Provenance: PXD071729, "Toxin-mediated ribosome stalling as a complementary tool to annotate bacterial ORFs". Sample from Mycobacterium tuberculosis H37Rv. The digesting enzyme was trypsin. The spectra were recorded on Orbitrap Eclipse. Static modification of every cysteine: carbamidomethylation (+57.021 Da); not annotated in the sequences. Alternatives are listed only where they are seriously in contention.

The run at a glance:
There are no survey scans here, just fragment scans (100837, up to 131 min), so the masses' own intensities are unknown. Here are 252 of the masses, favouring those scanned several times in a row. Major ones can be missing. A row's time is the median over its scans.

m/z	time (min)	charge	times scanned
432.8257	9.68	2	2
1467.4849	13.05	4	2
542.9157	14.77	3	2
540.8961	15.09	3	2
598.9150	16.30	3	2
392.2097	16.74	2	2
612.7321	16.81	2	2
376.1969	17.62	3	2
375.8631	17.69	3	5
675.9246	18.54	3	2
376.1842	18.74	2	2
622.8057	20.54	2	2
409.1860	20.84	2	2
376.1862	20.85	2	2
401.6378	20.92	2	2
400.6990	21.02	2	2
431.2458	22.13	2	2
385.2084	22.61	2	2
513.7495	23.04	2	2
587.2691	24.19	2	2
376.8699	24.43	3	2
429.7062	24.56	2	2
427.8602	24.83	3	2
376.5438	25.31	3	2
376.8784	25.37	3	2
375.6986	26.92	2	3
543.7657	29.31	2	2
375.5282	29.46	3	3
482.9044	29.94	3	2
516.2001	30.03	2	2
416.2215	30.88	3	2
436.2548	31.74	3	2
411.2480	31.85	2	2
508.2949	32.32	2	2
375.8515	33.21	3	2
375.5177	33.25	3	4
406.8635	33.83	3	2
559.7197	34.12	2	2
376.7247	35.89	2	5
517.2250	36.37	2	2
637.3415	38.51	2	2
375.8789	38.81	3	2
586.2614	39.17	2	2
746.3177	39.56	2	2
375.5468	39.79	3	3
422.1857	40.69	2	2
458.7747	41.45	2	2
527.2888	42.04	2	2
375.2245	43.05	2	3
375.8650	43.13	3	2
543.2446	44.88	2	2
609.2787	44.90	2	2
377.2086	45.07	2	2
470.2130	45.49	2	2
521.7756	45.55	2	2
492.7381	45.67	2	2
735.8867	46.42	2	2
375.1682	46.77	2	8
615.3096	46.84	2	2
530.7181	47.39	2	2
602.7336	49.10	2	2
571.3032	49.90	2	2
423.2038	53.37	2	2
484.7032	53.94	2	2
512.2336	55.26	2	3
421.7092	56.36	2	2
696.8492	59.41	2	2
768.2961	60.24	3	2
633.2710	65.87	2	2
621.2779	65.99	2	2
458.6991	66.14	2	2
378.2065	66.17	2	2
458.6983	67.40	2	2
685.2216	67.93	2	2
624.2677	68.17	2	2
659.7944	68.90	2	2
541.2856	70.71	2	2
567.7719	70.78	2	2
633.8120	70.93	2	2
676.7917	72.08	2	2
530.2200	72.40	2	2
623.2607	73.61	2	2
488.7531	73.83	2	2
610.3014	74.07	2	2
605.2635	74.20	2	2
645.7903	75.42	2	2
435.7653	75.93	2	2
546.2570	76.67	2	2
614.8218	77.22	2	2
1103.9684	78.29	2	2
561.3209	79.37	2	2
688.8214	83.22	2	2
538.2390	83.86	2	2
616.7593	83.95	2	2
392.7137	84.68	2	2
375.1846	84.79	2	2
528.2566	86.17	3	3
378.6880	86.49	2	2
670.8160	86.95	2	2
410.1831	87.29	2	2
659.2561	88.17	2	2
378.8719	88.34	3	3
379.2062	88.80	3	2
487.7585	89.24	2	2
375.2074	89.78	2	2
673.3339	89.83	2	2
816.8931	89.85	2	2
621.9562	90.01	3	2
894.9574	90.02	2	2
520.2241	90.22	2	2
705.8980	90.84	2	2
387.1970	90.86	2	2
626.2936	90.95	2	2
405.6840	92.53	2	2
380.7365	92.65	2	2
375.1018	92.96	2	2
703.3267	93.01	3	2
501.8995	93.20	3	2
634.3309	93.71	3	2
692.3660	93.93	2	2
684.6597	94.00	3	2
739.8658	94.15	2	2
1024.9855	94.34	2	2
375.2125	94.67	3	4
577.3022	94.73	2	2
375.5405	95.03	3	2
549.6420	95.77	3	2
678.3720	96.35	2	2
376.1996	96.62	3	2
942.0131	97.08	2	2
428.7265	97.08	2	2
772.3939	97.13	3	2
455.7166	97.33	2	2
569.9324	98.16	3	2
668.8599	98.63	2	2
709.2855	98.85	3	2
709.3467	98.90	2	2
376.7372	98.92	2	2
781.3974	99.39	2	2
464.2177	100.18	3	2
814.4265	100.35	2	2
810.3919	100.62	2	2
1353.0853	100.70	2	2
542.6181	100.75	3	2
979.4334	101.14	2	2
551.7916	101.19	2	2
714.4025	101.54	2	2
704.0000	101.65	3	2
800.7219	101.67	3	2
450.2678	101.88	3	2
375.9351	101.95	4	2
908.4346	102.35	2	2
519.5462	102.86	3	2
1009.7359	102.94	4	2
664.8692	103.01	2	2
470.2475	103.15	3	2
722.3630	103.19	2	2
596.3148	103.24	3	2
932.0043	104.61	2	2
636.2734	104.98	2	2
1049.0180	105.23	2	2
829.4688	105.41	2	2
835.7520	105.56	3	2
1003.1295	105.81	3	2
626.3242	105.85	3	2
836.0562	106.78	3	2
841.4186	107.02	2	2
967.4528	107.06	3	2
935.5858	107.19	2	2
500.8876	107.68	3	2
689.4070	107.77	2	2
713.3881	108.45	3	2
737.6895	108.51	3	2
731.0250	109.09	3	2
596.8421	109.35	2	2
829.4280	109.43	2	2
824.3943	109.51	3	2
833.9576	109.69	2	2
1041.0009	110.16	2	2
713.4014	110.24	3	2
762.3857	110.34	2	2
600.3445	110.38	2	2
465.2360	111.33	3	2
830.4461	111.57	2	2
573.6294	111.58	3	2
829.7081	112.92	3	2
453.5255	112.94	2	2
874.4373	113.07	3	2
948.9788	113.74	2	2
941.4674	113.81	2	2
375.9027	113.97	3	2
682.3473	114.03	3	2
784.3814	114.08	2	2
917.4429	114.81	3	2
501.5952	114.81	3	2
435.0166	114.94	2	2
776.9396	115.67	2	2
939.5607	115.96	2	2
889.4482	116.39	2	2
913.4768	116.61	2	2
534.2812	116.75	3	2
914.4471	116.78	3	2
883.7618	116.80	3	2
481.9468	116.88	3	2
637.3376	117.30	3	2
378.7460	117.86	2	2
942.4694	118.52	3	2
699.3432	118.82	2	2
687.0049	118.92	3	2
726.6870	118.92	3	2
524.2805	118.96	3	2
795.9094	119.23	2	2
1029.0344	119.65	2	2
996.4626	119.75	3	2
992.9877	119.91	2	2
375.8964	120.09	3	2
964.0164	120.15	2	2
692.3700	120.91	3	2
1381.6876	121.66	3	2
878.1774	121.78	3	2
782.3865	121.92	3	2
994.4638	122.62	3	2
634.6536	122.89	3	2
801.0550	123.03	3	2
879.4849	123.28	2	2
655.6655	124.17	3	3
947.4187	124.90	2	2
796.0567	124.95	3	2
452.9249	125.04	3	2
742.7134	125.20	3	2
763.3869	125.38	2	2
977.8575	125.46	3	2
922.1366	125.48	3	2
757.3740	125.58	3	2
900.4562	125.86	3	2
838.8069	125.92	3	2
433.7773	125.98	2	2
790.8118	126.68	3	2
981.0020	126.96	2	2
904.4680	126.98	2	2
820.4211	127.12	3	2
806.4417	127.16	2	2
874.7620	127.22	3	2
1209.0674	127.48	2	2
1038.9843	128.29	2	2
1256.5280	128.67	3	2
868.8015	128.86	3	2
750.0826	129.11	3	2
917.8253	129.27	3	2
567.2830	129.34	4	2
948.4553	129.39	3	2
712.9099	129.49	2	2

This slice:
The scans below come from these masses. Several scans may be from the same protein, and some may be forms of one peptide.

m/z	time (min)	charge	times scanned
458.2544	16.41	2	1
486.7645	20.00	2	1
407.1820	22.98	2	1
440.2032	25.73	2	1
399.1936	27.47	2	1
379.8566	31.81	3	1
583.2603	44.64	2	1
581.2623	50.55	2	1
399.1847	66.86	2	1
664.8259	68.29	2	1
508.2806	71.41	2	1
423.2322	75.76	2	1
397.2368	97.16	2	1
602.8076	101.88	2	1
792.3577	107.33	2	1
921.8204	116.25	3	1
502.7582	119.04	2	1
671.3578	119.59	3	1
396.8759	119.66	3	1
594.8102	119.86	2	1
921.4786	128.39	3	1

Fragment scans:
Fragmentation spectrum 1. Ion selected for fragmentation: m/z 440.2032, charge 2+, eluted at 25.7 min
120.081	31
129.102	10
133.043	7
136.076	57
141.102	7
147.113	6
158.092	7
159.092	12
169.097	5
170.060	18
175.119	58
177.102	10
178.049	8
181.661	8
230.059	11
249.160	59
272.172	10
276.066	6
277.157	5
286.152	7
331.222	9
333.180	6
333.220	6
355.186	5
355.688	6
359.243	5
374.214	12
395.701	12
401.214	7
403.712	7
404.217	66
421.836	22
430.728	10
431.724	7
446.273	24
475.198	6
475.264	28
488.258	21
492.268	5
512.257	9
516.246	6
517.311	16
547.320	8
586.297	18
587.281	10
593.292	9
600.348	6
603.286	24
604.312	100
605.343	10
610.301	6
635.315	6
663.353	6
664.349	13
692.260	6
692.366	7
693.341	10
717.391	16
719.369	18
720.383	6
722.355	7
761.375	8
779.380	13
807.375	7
Sequences that fit:
- CDGTSALR (prob. 90%)
From: Medium/long-chain-fatty-acid--[acyl-carrier-protein] ligase FadD10 (fadD10, P9WQ55)
Assigned peaks: 175.119 = y1 +R | 359.243 = y3 +AL | 446.273 = y4 +S | 547.320 = y5 +T | 719.369 = y7 +DG | 276.066 = b2 +CD | 158.092 = y1-NH3 | 133.043 = a1
Probably co-isolated: AGFDNAQR, charge 2, m/z 439.71; its peaks: 374.214 = y3 | 488.258 = y4 | 603.286 = y5 | 807.375 = y7

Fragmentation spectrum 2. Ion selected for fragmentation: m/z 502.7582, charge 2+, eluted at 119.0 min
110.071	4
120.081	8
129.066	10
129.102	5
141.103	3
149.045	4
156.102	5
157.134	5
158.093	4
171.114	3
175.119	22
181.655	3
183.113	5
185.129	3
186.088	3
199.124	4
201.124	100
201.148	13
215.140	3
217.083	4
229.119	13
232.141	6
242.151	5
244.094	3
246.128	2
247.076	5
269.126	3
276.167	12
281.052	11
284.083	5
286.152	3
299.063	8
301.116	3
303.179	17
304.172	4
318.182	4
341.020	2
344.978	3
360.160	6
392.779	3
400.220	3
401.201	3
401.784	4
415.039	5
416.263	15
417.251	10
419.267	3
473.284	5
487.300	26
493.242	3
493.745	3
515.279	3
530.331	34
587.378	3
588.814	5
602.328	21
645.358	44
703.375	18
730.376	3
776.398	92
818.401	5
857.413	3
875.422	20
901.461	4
Sequences that fit:
- DIMDLLER (prob. 99%)
From: Cell division ATP-binding protein FtsE (ftsE, O05779)
Assigned peaks: 175.119 = y1 +R | 417.251 = y3 +LE | 530.331 = y4 +L | 645.358 = y5 +D | 776.398 = y6 +M | 229.119 = b2 +DI | 360.160 = b3 +M | 158.093 = y1-NH3 | 286.152 = y2-H2O | 400.220 = y3-NH3 | 201.124 = a2 | 247.076 = internal MD

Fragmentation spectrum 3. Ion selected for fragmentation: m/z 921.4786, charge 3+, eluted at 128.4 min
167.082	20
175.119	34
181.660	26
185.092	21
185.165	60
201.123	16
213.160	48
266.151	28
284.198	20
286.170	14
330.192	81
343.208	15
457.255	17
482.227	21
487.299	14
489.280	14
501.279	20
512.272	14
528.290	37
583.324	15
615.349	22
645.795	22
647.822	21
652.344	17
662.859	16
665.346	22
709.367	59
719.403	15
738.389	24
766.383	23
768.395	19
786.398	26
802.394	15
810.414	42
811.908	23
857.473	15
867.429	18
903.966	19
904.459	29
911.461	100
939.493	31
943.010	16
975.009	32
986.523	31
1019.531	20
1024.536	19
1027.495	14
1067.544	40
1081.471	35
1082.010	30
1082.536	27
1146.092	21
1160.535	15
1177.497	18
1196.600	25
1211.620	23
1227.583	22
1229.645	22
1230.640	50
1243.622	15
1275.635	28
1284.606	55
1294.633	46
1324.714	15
Sequences that fit:
- VIASTGADVAAALSGAIGAM[Oxidation]SGPLHGGAPAR (prob. 99%)
From: Putative citrate synthase 2 (citA, P9WPD3)
Assigned peaks: 175.119 = y1 +R | 343.208 = y3 +PA | 528.290 = y6 +GGA | 665.346 = y7 +H | 1019.531 = y11 | 1294.633 = y14 +GAM[Oxidation] | 647.822 = y14^2+ | 768.395 = y17^2+ +GAI | 811.908 = y18^2+ +S | 903.966 = y20^2+ +AL | 939.493 = y21^2+ +A | 975.009 = y22^2+ +A | 1024.536 = y23^2+ +V | 1146.092 = y26^2+ +GAD | 1196.600 = y27^2+ +T | 1275.635 = y29^2+ +AS | 213.160 = b2 +VI | 284.198 = b3 +A | 1230.640 = y14-CH4SO | 943.010 = y22-CH4SO^2+ | 185.165 = a2

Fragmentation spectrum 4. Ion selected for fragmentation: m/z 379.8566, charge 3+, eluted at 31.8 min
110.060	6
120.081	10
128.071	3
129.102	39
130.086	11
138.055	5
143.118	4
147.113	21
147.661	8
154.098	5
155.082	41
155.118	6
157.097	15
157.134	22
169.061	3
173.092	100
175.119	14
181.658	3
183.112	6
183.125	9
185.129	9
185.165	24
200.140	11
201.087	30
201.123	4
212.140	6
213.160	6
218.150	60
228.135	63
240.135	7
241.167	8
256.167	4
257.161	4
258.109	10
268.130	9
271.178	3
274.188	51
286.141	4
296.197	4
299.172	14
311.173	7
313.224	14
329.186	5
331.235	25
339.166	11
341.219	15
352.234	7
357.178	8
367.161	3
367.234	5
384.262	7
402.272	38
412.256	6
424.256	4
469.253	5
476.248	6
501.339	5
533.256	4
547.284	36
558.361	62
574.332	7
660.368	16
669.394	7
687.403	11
Sequences that fit:
- FGVEDSKEAR (prob. 60%)
From: ESX-5 secretion system ATPase EccB5 (eccB5, P9WNQ9), if the peptide is right
Assigned peaks: 175.119 = y1 +R | 120.081 = imm. F
Probably co-isolated: AEGVAIAK, charge 2, m/z 379.72; its peaks: 147.113 = y1 | 201.087 = b2 | 218.150 = y2 | 258.109 = b3 | 331.235 = y3 | 357.178 = b4 | 402.272 = y4 | 501.339 = y5 | 558.361 = y6 | 687.403 = y7

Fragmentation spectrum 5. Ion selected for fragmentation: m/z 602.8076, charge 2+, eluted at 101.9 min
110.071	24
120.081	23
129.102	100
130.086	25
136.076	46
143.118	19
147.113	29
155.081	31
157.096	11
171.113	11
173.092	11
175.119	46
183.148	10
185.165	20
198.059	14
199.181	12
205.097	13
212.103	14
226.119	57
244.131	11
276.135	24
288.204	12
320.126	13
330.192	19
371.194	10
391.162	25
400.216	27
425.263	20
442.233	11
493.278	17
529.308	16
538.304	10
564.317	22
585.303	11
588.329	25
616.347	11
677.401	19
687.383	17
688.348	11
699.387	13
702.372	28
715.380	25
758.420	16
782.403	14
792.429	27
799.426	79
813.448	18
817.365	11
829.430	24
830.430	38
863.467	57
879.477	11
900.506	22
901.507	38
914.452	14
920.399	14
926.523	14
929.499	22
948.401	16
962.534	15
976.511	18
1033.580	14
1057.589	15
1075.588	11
Sequences that fit:
- M[Oxidation]MITLDHVTK (prob. 70%)
- MM[Oxidation]ITLDHVTK (prob. 20%)
From: Cell division ATP-binding protein FtsE (ftsE, O05779)
Assigned peaks, taking the likeliest candidate: 147.113 = y1 +K | 813.448 = y7 | 926.523 = y8 +I | 1057.589 = y9 +M | 129.102 = y1-H2O | 130.086 = y1-NH3 | 110.071 = imm. H
Probably co-isolated: ATAVADIAAQFK, charge 2, m/z 603.33; its peaks: 173.092 = b2 | 244.131 = b3 | 493.278 = y4 | 564.317 = y5 | 677.401 = y6 | 792.429 = y7 | 863.467 = y8 | 962.534 = y9

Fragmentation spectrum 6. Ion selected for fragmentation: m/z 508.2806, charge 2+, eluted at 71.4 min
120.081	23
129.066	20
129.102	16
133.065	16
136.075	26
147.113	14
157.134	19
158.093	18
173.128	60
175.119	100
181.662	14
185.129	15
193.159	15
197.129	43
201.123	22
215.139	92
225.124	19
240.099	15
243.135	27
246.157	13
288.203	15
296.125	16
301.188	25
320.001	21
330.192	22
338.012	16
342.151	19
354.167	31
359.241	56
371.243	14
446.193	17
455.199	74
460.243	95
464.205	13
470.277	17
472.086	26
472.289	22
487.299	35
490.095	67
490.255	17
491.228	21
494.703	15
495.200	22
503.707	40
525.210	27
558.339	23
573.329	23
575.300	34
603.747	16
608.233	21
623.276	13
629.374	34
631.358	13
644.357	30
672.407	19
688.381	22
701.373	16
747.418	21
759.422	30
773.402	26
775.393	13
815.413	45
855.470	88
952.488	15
Sequences that fit:
- SANATVPSLR (prob. 90%)
From: Medium/long-chain-fatty-acid--[acyl-carrier-protein] ligase FadD10 (fadD10, P9WQ55)
Assigned peaks: 175.119 = y1 +R | 288.203 = y2 +L | 472.289 = y4 +PS | 672.407 = y6 +TV | 158.093 = y1-NH3

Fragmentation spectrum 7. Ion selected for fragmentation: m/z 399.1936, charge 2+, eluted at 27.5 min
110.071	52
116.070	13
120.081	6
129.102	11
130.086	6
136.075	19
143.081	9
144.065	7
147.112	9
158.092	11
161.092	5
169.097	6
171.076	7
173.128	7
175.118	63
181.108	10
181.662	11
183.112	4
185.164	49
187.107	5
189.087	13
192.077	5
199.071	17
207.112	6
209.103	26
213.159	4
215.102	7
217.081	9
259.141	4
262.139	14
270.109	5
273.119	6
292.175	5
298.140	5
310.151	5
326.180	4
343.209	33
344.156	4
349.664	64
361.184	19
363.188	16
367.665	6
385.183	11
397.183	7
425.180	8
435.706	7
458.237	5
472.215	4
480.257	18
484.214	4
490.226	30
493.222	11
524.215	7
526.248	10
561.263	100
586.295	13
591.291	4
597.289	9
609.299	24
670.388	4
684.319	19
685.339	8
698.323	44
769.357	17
Sequences that fit:
- STEGFTR (prob. 85%)
From: Multidrug resistance protein Mmr (mmr, P9WGF1)
Assigned peaks: 175.118 = y1 +R | 480.257 = y4 +GFT | 609.299 = y5 +E | 189.087 = b2 +ST | 158.092 = y1-NH3 | 259.141 = y2-NH3 | 591.291 = y5-H2O | 171.076 = b2-H2O | 161.092 = a2 | 120.081 = imm. F
Probably co-isolated: LSAYTDK, charge 2, m/z 399.21; its peaks: 147.112 = y1 | 262.139 = y2 | 363.188 = y3 | 526.248 = y4 | 597.289 = y5 | 684.319 = y6

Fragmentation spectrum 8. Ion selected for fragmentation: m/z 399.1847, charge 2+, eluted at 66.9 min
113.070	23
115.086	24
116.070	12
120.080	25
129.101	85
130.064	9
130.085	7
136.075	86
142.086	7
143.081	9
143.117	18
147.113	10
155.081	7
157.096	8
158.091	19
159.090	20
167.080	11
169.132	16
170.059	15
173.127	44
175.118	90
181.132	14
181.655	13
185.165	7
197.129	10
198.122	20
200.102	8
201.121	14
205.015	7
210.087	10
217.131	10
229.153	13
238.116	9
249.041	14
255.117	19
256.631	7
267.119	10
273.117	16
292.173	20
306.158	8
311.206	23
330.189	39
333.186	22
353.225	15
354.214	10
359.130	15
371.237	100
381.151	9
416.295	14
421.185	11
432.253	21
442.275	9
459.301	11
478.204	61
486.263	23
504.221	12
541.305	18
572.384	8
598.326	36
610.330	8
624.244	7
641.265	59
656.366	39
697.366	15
Sequences that fit:
- GVYGMDR (prob. 98%)
From: Cell division ATP-binding protein FtsE (ftsE, O05779)
Assigned peaks: 175.118 = y1 +R | 421.185 = y3 +MD | 478.204 = y4 +G | 641.265 = y5 +Y | 157.096 = b2 +GV | 158.091 = y1-NH3 | 273.117 = y2-NH3 | 624.244 = y5-NH3 | 129.101 = a2 | 136.075 = imm. Y

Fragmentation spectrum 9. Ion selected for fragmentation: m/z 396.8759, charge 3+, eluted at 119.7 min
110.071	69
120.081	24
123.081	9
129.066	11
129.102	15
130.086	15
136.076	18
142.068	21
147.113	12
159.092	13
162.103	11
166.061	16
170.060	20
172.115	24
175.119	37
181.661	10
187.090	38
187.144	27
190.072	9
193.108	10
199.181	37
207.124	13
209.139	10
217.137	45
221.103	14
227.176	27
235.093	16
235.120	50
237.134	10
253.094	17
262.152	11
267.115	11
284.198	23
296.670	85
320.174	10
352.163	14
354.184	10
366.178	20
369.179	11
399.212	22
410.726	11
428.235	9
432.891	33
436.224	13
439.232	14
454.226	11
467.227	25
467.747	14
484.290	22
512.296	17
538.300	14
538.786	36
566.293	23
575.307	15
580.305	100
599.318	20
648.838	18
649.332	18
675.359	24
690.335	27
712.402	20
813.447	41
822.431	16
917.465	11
Sequences that fit:
- MMITLDHVTK (prob. 99%)
From: Cell division ATP-binding protein FtsE (ftsE, O05779)
Assigned peaks: 147.113 = y1 +K | 484.290 = y4 +HVT | 599.318 = y5 +D | 712.402 = y6 +L | 813.447 = y7 +T | 129.102 = y1-H2O | 130.086 = y1-NH3 | 235.093 = a2 | 110.071 = imm. H

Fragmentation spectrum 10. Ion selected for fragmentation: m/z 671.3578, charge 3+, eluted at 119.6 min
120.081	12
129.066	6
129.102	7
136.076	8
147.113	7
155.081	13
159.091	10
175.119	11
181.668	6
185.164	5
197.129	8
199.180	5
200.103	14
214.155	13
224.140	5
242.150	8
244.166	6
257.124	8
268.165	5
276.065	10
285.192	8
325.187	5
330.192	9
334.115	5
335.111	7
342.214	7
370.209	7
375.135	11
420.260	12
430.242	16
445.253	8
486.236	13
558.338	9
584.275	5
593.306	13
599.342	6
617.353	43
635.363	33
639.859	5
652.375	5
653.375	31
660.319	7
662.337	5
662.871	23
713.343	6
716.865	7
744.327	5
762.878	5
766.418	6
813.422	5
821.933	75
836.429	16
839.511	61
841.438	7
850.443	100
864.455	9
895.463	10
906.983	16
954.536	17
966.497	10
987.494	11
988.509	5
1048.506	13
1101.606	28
Sequences that fit:
- AGALGPLIRDPDGSVYPSAR (prob. 99%)
From: N-acetylglucosaminyl-diphospho-decaprenol L-rhamnosyltransferase (wbbL, P9WMY3)
Assigned peaks: 175.119 = y1 +R | 430.242 = y4 +PSA | 593.306 = y5 +Y | 836.429 = y8 +GSV | 1048.506 = y10 +PD | 660.319 = y12^2+ +RD | 716.865 = y13^2+ +I | 821.933 = y15^2+ +PL | 850.443 = y16^2+ +G | 906.983 = y17^2+ +L | 129.066 = b2 +AG | 200.103 = b3 +A | 370.209 = b5 +LG | 813.422 = y15-NH3^2+ | 841.438 = y16-H2O^2+ | 342.214 = a5 | 242.150 = internal GAL | 268.165 = internal LGP | 136.076 = imm. Y
Probably co-isolated: CDVLVSADWAESNLHAPK, charge 3, m/z 671.32; its peaks: 147.113 = y1 | 244.166 = y2 | 276.065 = b2 | 375.135 = b3 | 766.418 = y7 | 895.463 = y8 | 966.497 = y9

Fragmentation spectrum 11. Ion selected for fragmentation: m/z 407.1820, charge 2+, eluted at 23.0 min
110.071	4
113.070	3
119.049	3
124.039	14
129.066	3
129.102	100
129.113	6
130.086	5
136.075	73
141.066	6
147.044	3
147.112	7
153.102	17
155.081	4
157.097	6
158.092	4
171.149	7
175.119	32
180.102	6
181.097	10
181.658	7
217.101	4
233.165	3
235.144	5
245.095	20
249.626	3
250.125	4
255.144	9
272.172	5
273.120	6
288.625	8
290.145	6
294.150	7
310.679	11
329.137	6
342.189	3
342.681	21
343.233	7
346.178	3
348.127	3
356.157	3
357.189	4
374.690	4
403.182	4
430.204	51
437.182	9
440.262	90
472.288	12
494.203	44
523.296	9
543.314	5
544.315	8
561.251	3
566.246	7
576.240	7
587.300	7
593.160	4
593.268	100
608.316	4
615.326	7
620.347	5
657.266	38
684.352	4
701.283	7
Relative to scan 8, the neutral mass is about 15.99 Da heavier. Recurring here: scan 8's b2 and y1. Moved by the same mass: scan 8's y3 to 437.182, y4 to 494.203, y5 to 657.266.
Sequences that fit:
- GVYGM[Oxidation]DR (prob. 99%)
From: Cell division ATP-binding protein FtsE (ftsE, O05779)
Assigned peaks: 175.119 = y1 +R | 290.145 = y2 +D | 437.182 = y3 +M[Oxidation] | 494.203 = y4 +G | 657.266 = y5 +Y | 329.137 = y5^2+ | 157.097 = b2 +GV | 158.092 = y1-NH3 | 273.120 = y2-NH3 | 430.204 = y4-CH4SO | 593.268 = y5-CH4SO | 129.102 = a2 | 129.113 = imm. R | 136.075 = imm. Y

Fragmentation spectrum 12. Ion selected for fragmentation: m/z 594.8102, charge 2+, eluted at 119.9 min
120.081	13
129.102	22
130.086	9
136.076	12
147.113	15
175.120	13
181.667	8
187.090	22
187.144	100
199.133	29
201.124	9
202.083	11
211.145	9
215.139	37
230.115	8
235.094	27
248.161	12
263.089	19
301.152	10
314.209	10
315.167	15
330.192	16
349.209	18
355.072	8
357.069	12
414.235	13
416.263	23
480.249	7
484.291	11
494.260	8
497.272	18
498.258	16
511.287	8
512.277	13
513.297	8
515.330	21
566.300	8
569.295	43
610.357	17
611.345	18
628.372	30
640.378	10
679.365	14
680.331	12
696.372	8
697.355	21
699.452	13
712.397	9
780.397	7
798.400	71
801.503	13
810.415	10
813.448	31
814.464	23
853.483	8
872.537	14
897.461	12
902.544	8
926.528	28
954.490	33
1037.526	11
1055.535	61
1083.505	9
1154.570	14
Same neutral mass as scan 9, at another charge and at about the same time. The peaks in common include scan 9's y1, y4, y6 and y7.
Sequences that fit:
- MMITLDHVTK (prob. 90%)
From: Cell division ATP-binding protein FtsE (ftsE, O05779)
Assigned peaks: 147.113 = y1 +K | 248.161 = y2 +T | 484.291 = y4 +HV | 712.397 = y6 +LD | 813.448 = y7 +T | 926.528 = y8 +I | 263.089 = b2 +MM | 129.102 = y1-H2O | 130.086 = y1-NH3 | 235.094 = a2

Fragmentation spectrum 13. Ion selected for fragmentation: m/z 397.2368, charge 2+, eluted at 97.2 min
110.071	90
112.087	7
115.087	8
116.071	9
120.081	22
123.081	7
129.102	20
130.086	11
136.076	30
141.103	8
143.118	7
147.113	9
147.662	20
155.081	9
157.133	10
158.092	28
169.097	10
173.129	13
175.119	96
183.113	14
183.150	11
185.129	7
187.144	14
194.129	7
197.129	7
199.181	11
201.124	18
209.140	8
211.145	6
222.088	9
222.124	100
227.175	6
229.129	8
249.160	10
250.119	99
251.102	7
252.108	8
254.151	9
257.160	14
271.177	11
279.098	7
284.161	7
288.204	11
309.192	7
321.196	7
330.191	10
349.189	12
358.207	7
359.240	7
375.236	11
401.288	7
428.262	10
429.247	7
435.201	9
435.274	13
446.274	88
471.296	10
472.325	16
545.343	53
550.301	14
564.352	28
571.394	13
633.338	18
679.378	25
Sequences that fit: no reliable match

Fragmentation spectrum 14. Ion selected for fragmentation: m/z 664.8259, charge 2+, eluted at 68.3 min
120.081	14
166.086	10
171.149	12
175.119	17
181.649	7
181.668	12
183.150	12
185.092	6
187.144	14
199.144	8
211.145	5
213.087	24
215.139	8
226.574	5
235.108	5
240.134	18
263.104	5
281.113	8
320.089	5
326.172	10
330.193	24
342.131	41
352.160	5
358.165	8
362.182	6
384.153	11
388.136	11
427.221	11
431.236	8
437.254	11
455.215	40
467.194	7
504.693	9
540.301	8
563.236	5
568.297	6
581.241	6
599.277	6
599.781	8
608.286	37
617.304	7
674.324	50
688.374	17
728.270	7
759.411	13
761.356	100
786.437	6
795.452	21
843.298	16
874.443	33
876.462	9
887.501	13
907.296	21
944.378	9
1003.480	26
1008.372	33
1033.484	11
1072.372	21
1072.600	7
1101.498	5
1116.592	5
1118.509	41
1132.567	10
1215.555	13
Sequences that fit:
- LPDELSGGEQQR (prob. 99%)
From: Cell division ATP-binding protein FtsE (ftsE, O05779)
Assigned peaks: 175.119 = y1 +R | 431.236 = y3 +QQ | 617.304 = y5 +GE | 674.324 = y6 +G | 761.356 = y7 +S | 874.443 = y8 +L | 1003.480 = y9 +E | 1118.509 = y10 +D | 1215.555 = y11 +P | 608.286 = y11^2+ | 211.145 = b2 +LP | 326.172 = b3 +D | 455.215 = b4 +E | 568.297 = b5 +L | 599.277 = y11-H2O^2+ | 183.150 = a2 | 427.221 = a4 | 540.301 = a5 | 185.092 = internal PD-CO | 213.087 = internal PD | 342.131 = internal PDE | 599.781 = y11-H2O^2+ isotope

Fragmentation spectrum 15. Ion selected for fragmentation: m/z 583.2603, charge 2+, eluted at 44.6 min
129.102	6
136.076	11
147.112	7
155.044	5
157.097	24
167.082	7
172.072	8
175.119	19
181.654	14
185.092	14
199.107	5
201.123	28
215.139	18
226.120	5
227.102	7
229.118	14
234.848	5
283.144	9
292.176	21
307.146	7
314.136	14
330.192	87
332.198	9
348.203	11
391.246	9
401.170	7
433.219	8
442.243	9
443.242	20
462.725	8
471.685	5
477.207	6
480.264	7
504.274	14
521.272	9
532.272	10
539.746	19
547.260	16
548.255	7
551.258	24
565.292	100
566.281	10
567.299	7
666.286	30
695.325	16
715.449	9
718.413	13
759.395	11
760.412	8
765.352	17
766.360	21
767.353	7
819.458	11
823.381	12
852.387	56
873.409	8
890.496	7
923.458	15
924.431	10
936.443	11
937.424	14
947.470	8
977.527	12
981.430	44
Sequences that fit:
- SPESVDGW[Trp->Kynurenin]ER (prob. 85%)
From: Putative citrate synthase 2 (citA, P9WPD3)
Assigned peaks: 175.119 = y1 +R | 551.258 = y4 +GW[Trp->Kynurenin]E | 666.286 = y5 +D | 765.352 = y6 +V | 852.387 = y7 +S | 981.430 = y8 +E | 539.746 = y9^2+ +P | 185.092 = b2 +SP | 314.136 = b3 +E | 401.170 = b4 +S | 477.207 = y3-NH3 | 167.082 = b2-H2O | 157.097 = a2

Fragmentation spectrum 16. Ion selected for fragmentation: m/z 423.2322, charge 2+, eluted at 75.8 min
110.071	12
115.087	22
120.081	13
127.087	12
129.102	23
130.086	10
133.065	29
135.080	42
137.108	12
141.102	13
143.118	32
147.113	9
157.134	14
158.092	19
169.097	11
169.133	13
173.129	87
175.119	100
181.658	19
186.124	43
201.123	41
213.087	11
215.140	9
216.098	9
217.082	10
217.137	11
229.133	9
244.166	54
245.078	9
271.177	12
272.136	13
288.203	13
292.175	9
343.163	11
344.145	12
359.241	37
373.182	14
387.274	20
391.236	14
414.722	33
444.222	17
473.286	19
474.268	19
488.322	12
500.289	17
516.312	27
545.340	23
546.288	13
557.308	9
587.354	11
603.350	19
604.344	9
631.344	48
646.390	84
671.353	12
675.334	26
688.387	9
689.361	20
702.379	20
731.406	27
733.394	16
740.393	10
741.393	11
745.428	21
Sequences that fit:
- RTDAINR (prob. 98%)
From: Cell division ATP-binding protein FtsE (ftsE, O05779)
Assigned peaks: 175.119 = y1 +R | 473.286 = y4 +AIN | 689.361 = y6 +TD | 373.182 = b3 +RTD | 444.222 = b4 +A | 557.308 = b5 +I | 671.353 = b6 +N | 158.092 = y1-NH3 | 272.136 = y2-NH3 | 414.722 = precursor-NH3^2+
Probably co-isolated: AADLDLAR, charge 2, m/z 422.73; its peaks: 359.241 = y3 | 474.268 = y4 | 587.354 = y5 | 702.379 = y6

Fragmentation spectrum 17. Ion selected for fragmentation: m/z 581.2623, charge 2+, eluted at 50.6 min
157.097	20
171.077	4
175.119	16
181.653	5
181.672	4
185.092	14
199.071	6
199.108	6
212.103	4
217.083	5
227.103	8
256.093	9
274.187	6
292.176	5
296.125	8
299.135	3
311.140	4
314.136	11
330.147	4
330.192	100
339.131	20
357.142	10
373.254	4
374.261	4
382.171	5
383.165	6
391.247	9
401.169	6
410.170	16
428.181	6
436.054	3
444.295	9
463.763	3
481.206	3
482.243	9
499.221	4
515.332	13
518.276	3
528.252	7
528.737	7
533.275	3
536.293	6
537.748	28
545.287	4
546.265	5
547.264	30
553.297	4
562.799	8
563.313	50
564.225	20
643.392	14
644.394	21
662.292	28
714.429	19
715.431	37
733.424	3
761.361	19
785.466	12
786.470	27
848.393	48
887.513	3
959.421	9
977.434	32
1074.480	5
Against scan 15, this peptide measures about 4.00 Da lighter. Shared peaks include that scan's b2, b3, b4 and y1. Moved by the same mass: scan 15's y4 to 547.264, y5 to 662.292, y6 to 761.361, y7 to 848.393, y8 to 977.434.
Sequences that fit:
- SPESVDGWER (prob. 99%)
From: Putative citrate synthase 2 (citA, P9WPD3)
Assigned peaks: 175.119 = y1 +R | 547.264 = y4 +GWE | 662.292 = y5 +D | 761.361 = y6 +V | 848.393 = y7 +S | 977.434 = y8 +E | 1074.480 = y9 +P | 537.748 = y9^2+ | 185.092 = b2 +SP | 314.136 = b3 +E | 401.169 = b4 +S | 959.421 = y8-H2O | 528.737 = y9-H2O^2+ | 296.125 = b3-H2O | 157.097 = a2

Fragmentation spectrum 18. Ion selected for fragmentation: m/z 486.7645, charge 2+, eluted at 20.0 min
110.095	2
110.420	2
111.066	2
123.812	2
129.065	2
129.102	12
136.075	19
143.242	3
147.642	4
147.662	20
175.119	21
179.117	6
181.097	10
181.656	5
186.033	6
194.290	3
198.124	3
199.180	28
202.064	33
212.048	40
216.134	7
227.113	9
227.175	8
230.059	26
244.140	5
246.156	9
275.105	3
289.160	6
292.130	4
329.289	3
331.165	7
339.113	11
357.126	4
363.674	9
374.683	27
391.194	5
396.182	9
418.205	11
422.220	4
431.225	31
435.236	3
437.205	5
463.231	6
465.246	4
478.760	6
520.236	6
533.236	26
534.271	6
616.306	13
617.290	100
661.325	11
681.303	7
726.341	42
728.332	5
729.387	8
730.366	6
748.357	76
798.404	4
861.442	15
Sequences that fit:
- SRIEPTNR (prob. 60%)
From: ESX-5 secretion system ATPase EccB5 (eccB5, P9WNQ9), if the peptide is right
Assigned peaks: 175.119 = y1 +R | 289.160 = y2 +N | 616.306 = y5 +EPT | 729.387 = y6 +I | 244.140 = b2 +SR | 798.404 = b7 | 227.113 = b2-NH3 | 391.194 = b7-NH3^2+

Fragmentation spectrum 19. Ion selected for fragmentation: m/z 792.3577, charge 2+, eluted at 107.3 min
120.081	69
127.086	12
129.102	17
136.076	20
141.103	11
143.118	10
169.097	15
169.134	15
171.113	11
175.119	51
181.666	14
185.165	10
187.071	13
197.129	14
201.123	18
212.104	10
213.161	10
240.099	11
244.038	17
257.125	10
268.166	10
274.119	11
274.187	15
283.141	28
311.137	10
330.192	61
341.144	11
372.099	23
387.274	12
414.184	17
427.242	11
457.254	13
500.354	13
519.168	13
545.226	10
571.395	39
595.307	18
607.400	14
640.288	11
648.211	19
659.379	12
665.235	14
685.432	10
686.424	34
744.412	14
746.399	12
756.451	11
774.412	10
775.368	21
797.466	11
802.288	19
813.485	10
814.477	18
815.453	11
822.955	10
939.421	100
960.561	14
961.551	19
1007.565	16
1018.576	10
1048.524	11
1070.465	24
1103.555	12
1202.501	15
Sequences that fit:
- VPANMMPAMFTCGR via the M+1 peak (prob. 65%)
From: Putative citrate synthase 2 (citA, P9WPD3), if the peptide is right
Assigned peaks: 175.119 = y1 +R | 640.288 = y5 | 939.421 = y8 +PAM | 1070.465 = y9 +M | 197.129 = b2 +VP | 268.166 = b3 +A | 169.134 = a2 | 283.141 = internal PAN | 414.184 = internal PANM | 120.081 = imm. F

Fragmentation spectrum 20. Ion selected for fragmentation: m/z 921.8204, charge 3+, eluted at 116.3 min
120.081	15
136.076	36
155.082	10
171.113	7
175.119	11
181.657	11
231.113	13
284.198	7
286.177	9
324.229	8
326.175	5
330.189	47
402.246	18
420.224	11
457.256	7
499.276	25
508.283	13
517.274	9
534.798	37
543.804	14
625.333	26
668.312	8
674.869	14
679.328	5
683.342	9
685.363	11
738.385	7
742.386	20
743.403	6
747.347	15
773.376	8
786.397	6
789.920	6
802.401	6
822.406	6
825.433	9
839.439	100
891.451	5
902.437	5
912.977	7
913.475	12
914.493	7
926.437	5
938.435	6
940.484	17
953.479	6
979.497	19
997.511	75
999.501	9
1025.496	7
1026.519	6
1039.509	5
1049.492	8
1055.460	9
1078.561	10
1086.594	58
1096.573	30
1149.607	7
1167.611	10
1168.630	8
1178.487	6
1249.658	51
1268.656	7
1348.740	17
Sequences that fit:
- IPLPGPGPGQTAYVFTAVGTPGPADVQR (prob. 99%)
From: Conserved ala-, pro-rich protein (Rv1157c, O06555)
Assigned peaks: 175.119 = y1 +R | 402.246 = y3 +VQ | 517.274 = y4 +D | 685.363 = y6 +PA | 742.386 = y7 +G | 839.439 = y8 +P | 420.224 = y8^2+ | 940.484 = y9 +T | 997.511 = y10 +G | 1096.573 = y11 +V | 1167.611 = y12 +A | 1268.656 = y13 +T | 324.229 = b3 +IPL | 1086.594 = b12 | 1249.658 = b13 +Y | 1348.740 = b14 +V | 822.406 = y8-NH3 | 979.497 = y10-H2O | 1078.561 = y11-H2O | 1149.607 = y12-H2O | 155.082 = internal PG | 171.113 = internal AV | 120.081 = imm. F | 136.076 = imm. Y

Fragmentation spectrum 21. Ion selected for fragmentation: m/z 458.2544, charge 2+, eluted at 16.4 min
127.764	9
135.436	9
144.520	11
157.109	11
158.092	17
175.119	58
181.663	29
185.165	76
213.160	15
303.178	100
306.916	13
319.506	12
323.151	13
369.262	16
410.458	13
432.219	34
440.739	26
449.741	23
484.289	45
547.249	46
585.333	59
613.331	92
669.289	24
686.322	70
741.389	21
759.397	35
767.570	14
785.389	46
Sequences that fit:
- LVRDEQR (prob. 99%)
From: Cell division ATP-binding protein FtsE (ftsE, O05779)
Assigned peaks: 175.119 = y1 +R | 303.178 = y2 +Q | 432.219 = y3 +E | 547.249 = y4 +D | 213.160 = b2 +LV | 369.262 = b3 +R | 484.289 = b4 +D | 613.331 = b5 +E | 741.389 = b6 +Q | 157.109 = y1-H2O | 158.092 = y1-NH3 | 686.322 = y5-NH3 | 785.389 = y6-NH3 | 185.165 = a2 | 585.333 = a5 | 449.741 = precursor-NH3^2+

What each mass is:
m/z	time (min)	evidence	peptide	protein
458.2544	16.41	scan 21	LVRDEQR	ftsE
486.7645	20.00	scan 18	SRIEPTNR (uncertain)	eccB5, if the peptide is right
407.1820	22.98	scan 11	GVYGM[Oxidation]DR	ftsE
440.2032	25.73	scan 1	CDGTSALR	fadD10
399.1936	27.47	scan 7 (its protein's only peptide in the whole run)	STEGFTR	mmr (rests on one peptide)
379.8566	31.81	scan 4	FGVEDSKEAR (uncertain)	eccB5, if the peptide is right
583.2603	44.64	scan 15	SPESVDGW[Trp->Kynurenin]ER	citA
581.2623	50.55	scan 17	SPESVDGWER	citA
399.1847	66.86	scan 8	GVYGMDR	ftsE
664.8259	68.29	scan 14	LPDELSGGEQQR	ftsE
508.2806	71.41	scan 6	SANATVPSLR	fadD10
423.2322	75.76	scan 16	RTDAINR	ftsE
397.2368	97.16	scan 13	unlabelled	-
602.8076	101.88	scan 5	M[Oxidation]MITLDHVTK (site uncertain)	ftsE
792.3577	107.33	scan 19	VPANMMPAMFTCGR via the M+1 peak (uncertain)	citA, if the peptide is right
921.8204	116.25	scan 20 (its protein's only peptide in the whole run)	IPLPGPGPGQTAYVFTAVGTPGPADVQR	Conserved ala-, pro-rich protein (O06555) (rests on one peptide)
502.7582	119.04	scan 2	DIMDLLER	ftsE
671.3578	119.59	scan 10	AGALGPLIRDPDGSVYPSAR	wbbL
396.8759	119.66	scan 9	MMITLDHVTK	ftsE
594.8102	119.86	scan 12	MMITLDHVTK	ftsE
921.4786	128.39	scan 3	VIASTGADVAAALSGAIGAM[Oxidation]SGPLHGGAPAR	citA

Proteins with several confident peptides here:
- Scans 1 and 6: 2 peptides of Medium/long-chain-fatty-acid--[acyl-carrier-protein] ligase FadD10 (fadD10, P9WQ55). These scans cover residues 36-43 and 280-289 of its 540 residues.
- Scans 2, 5, 8, 9, 11, 12, 14, 16 and 21: 6 peptides of Cell division ATP-binding protein FtsE (ftsE, O05779). These scans cover residues 1-10, 112-118, 136-147, 177-184 and 217-230 of its 230 residues.
- Scans 3, 15 and 17: 2 peptides of Putative citrate synthase 2 (citA, P9WPD3). These scans cover residues 187-217 and 359-368 of its 373 residues. Scan 19 may belong here too.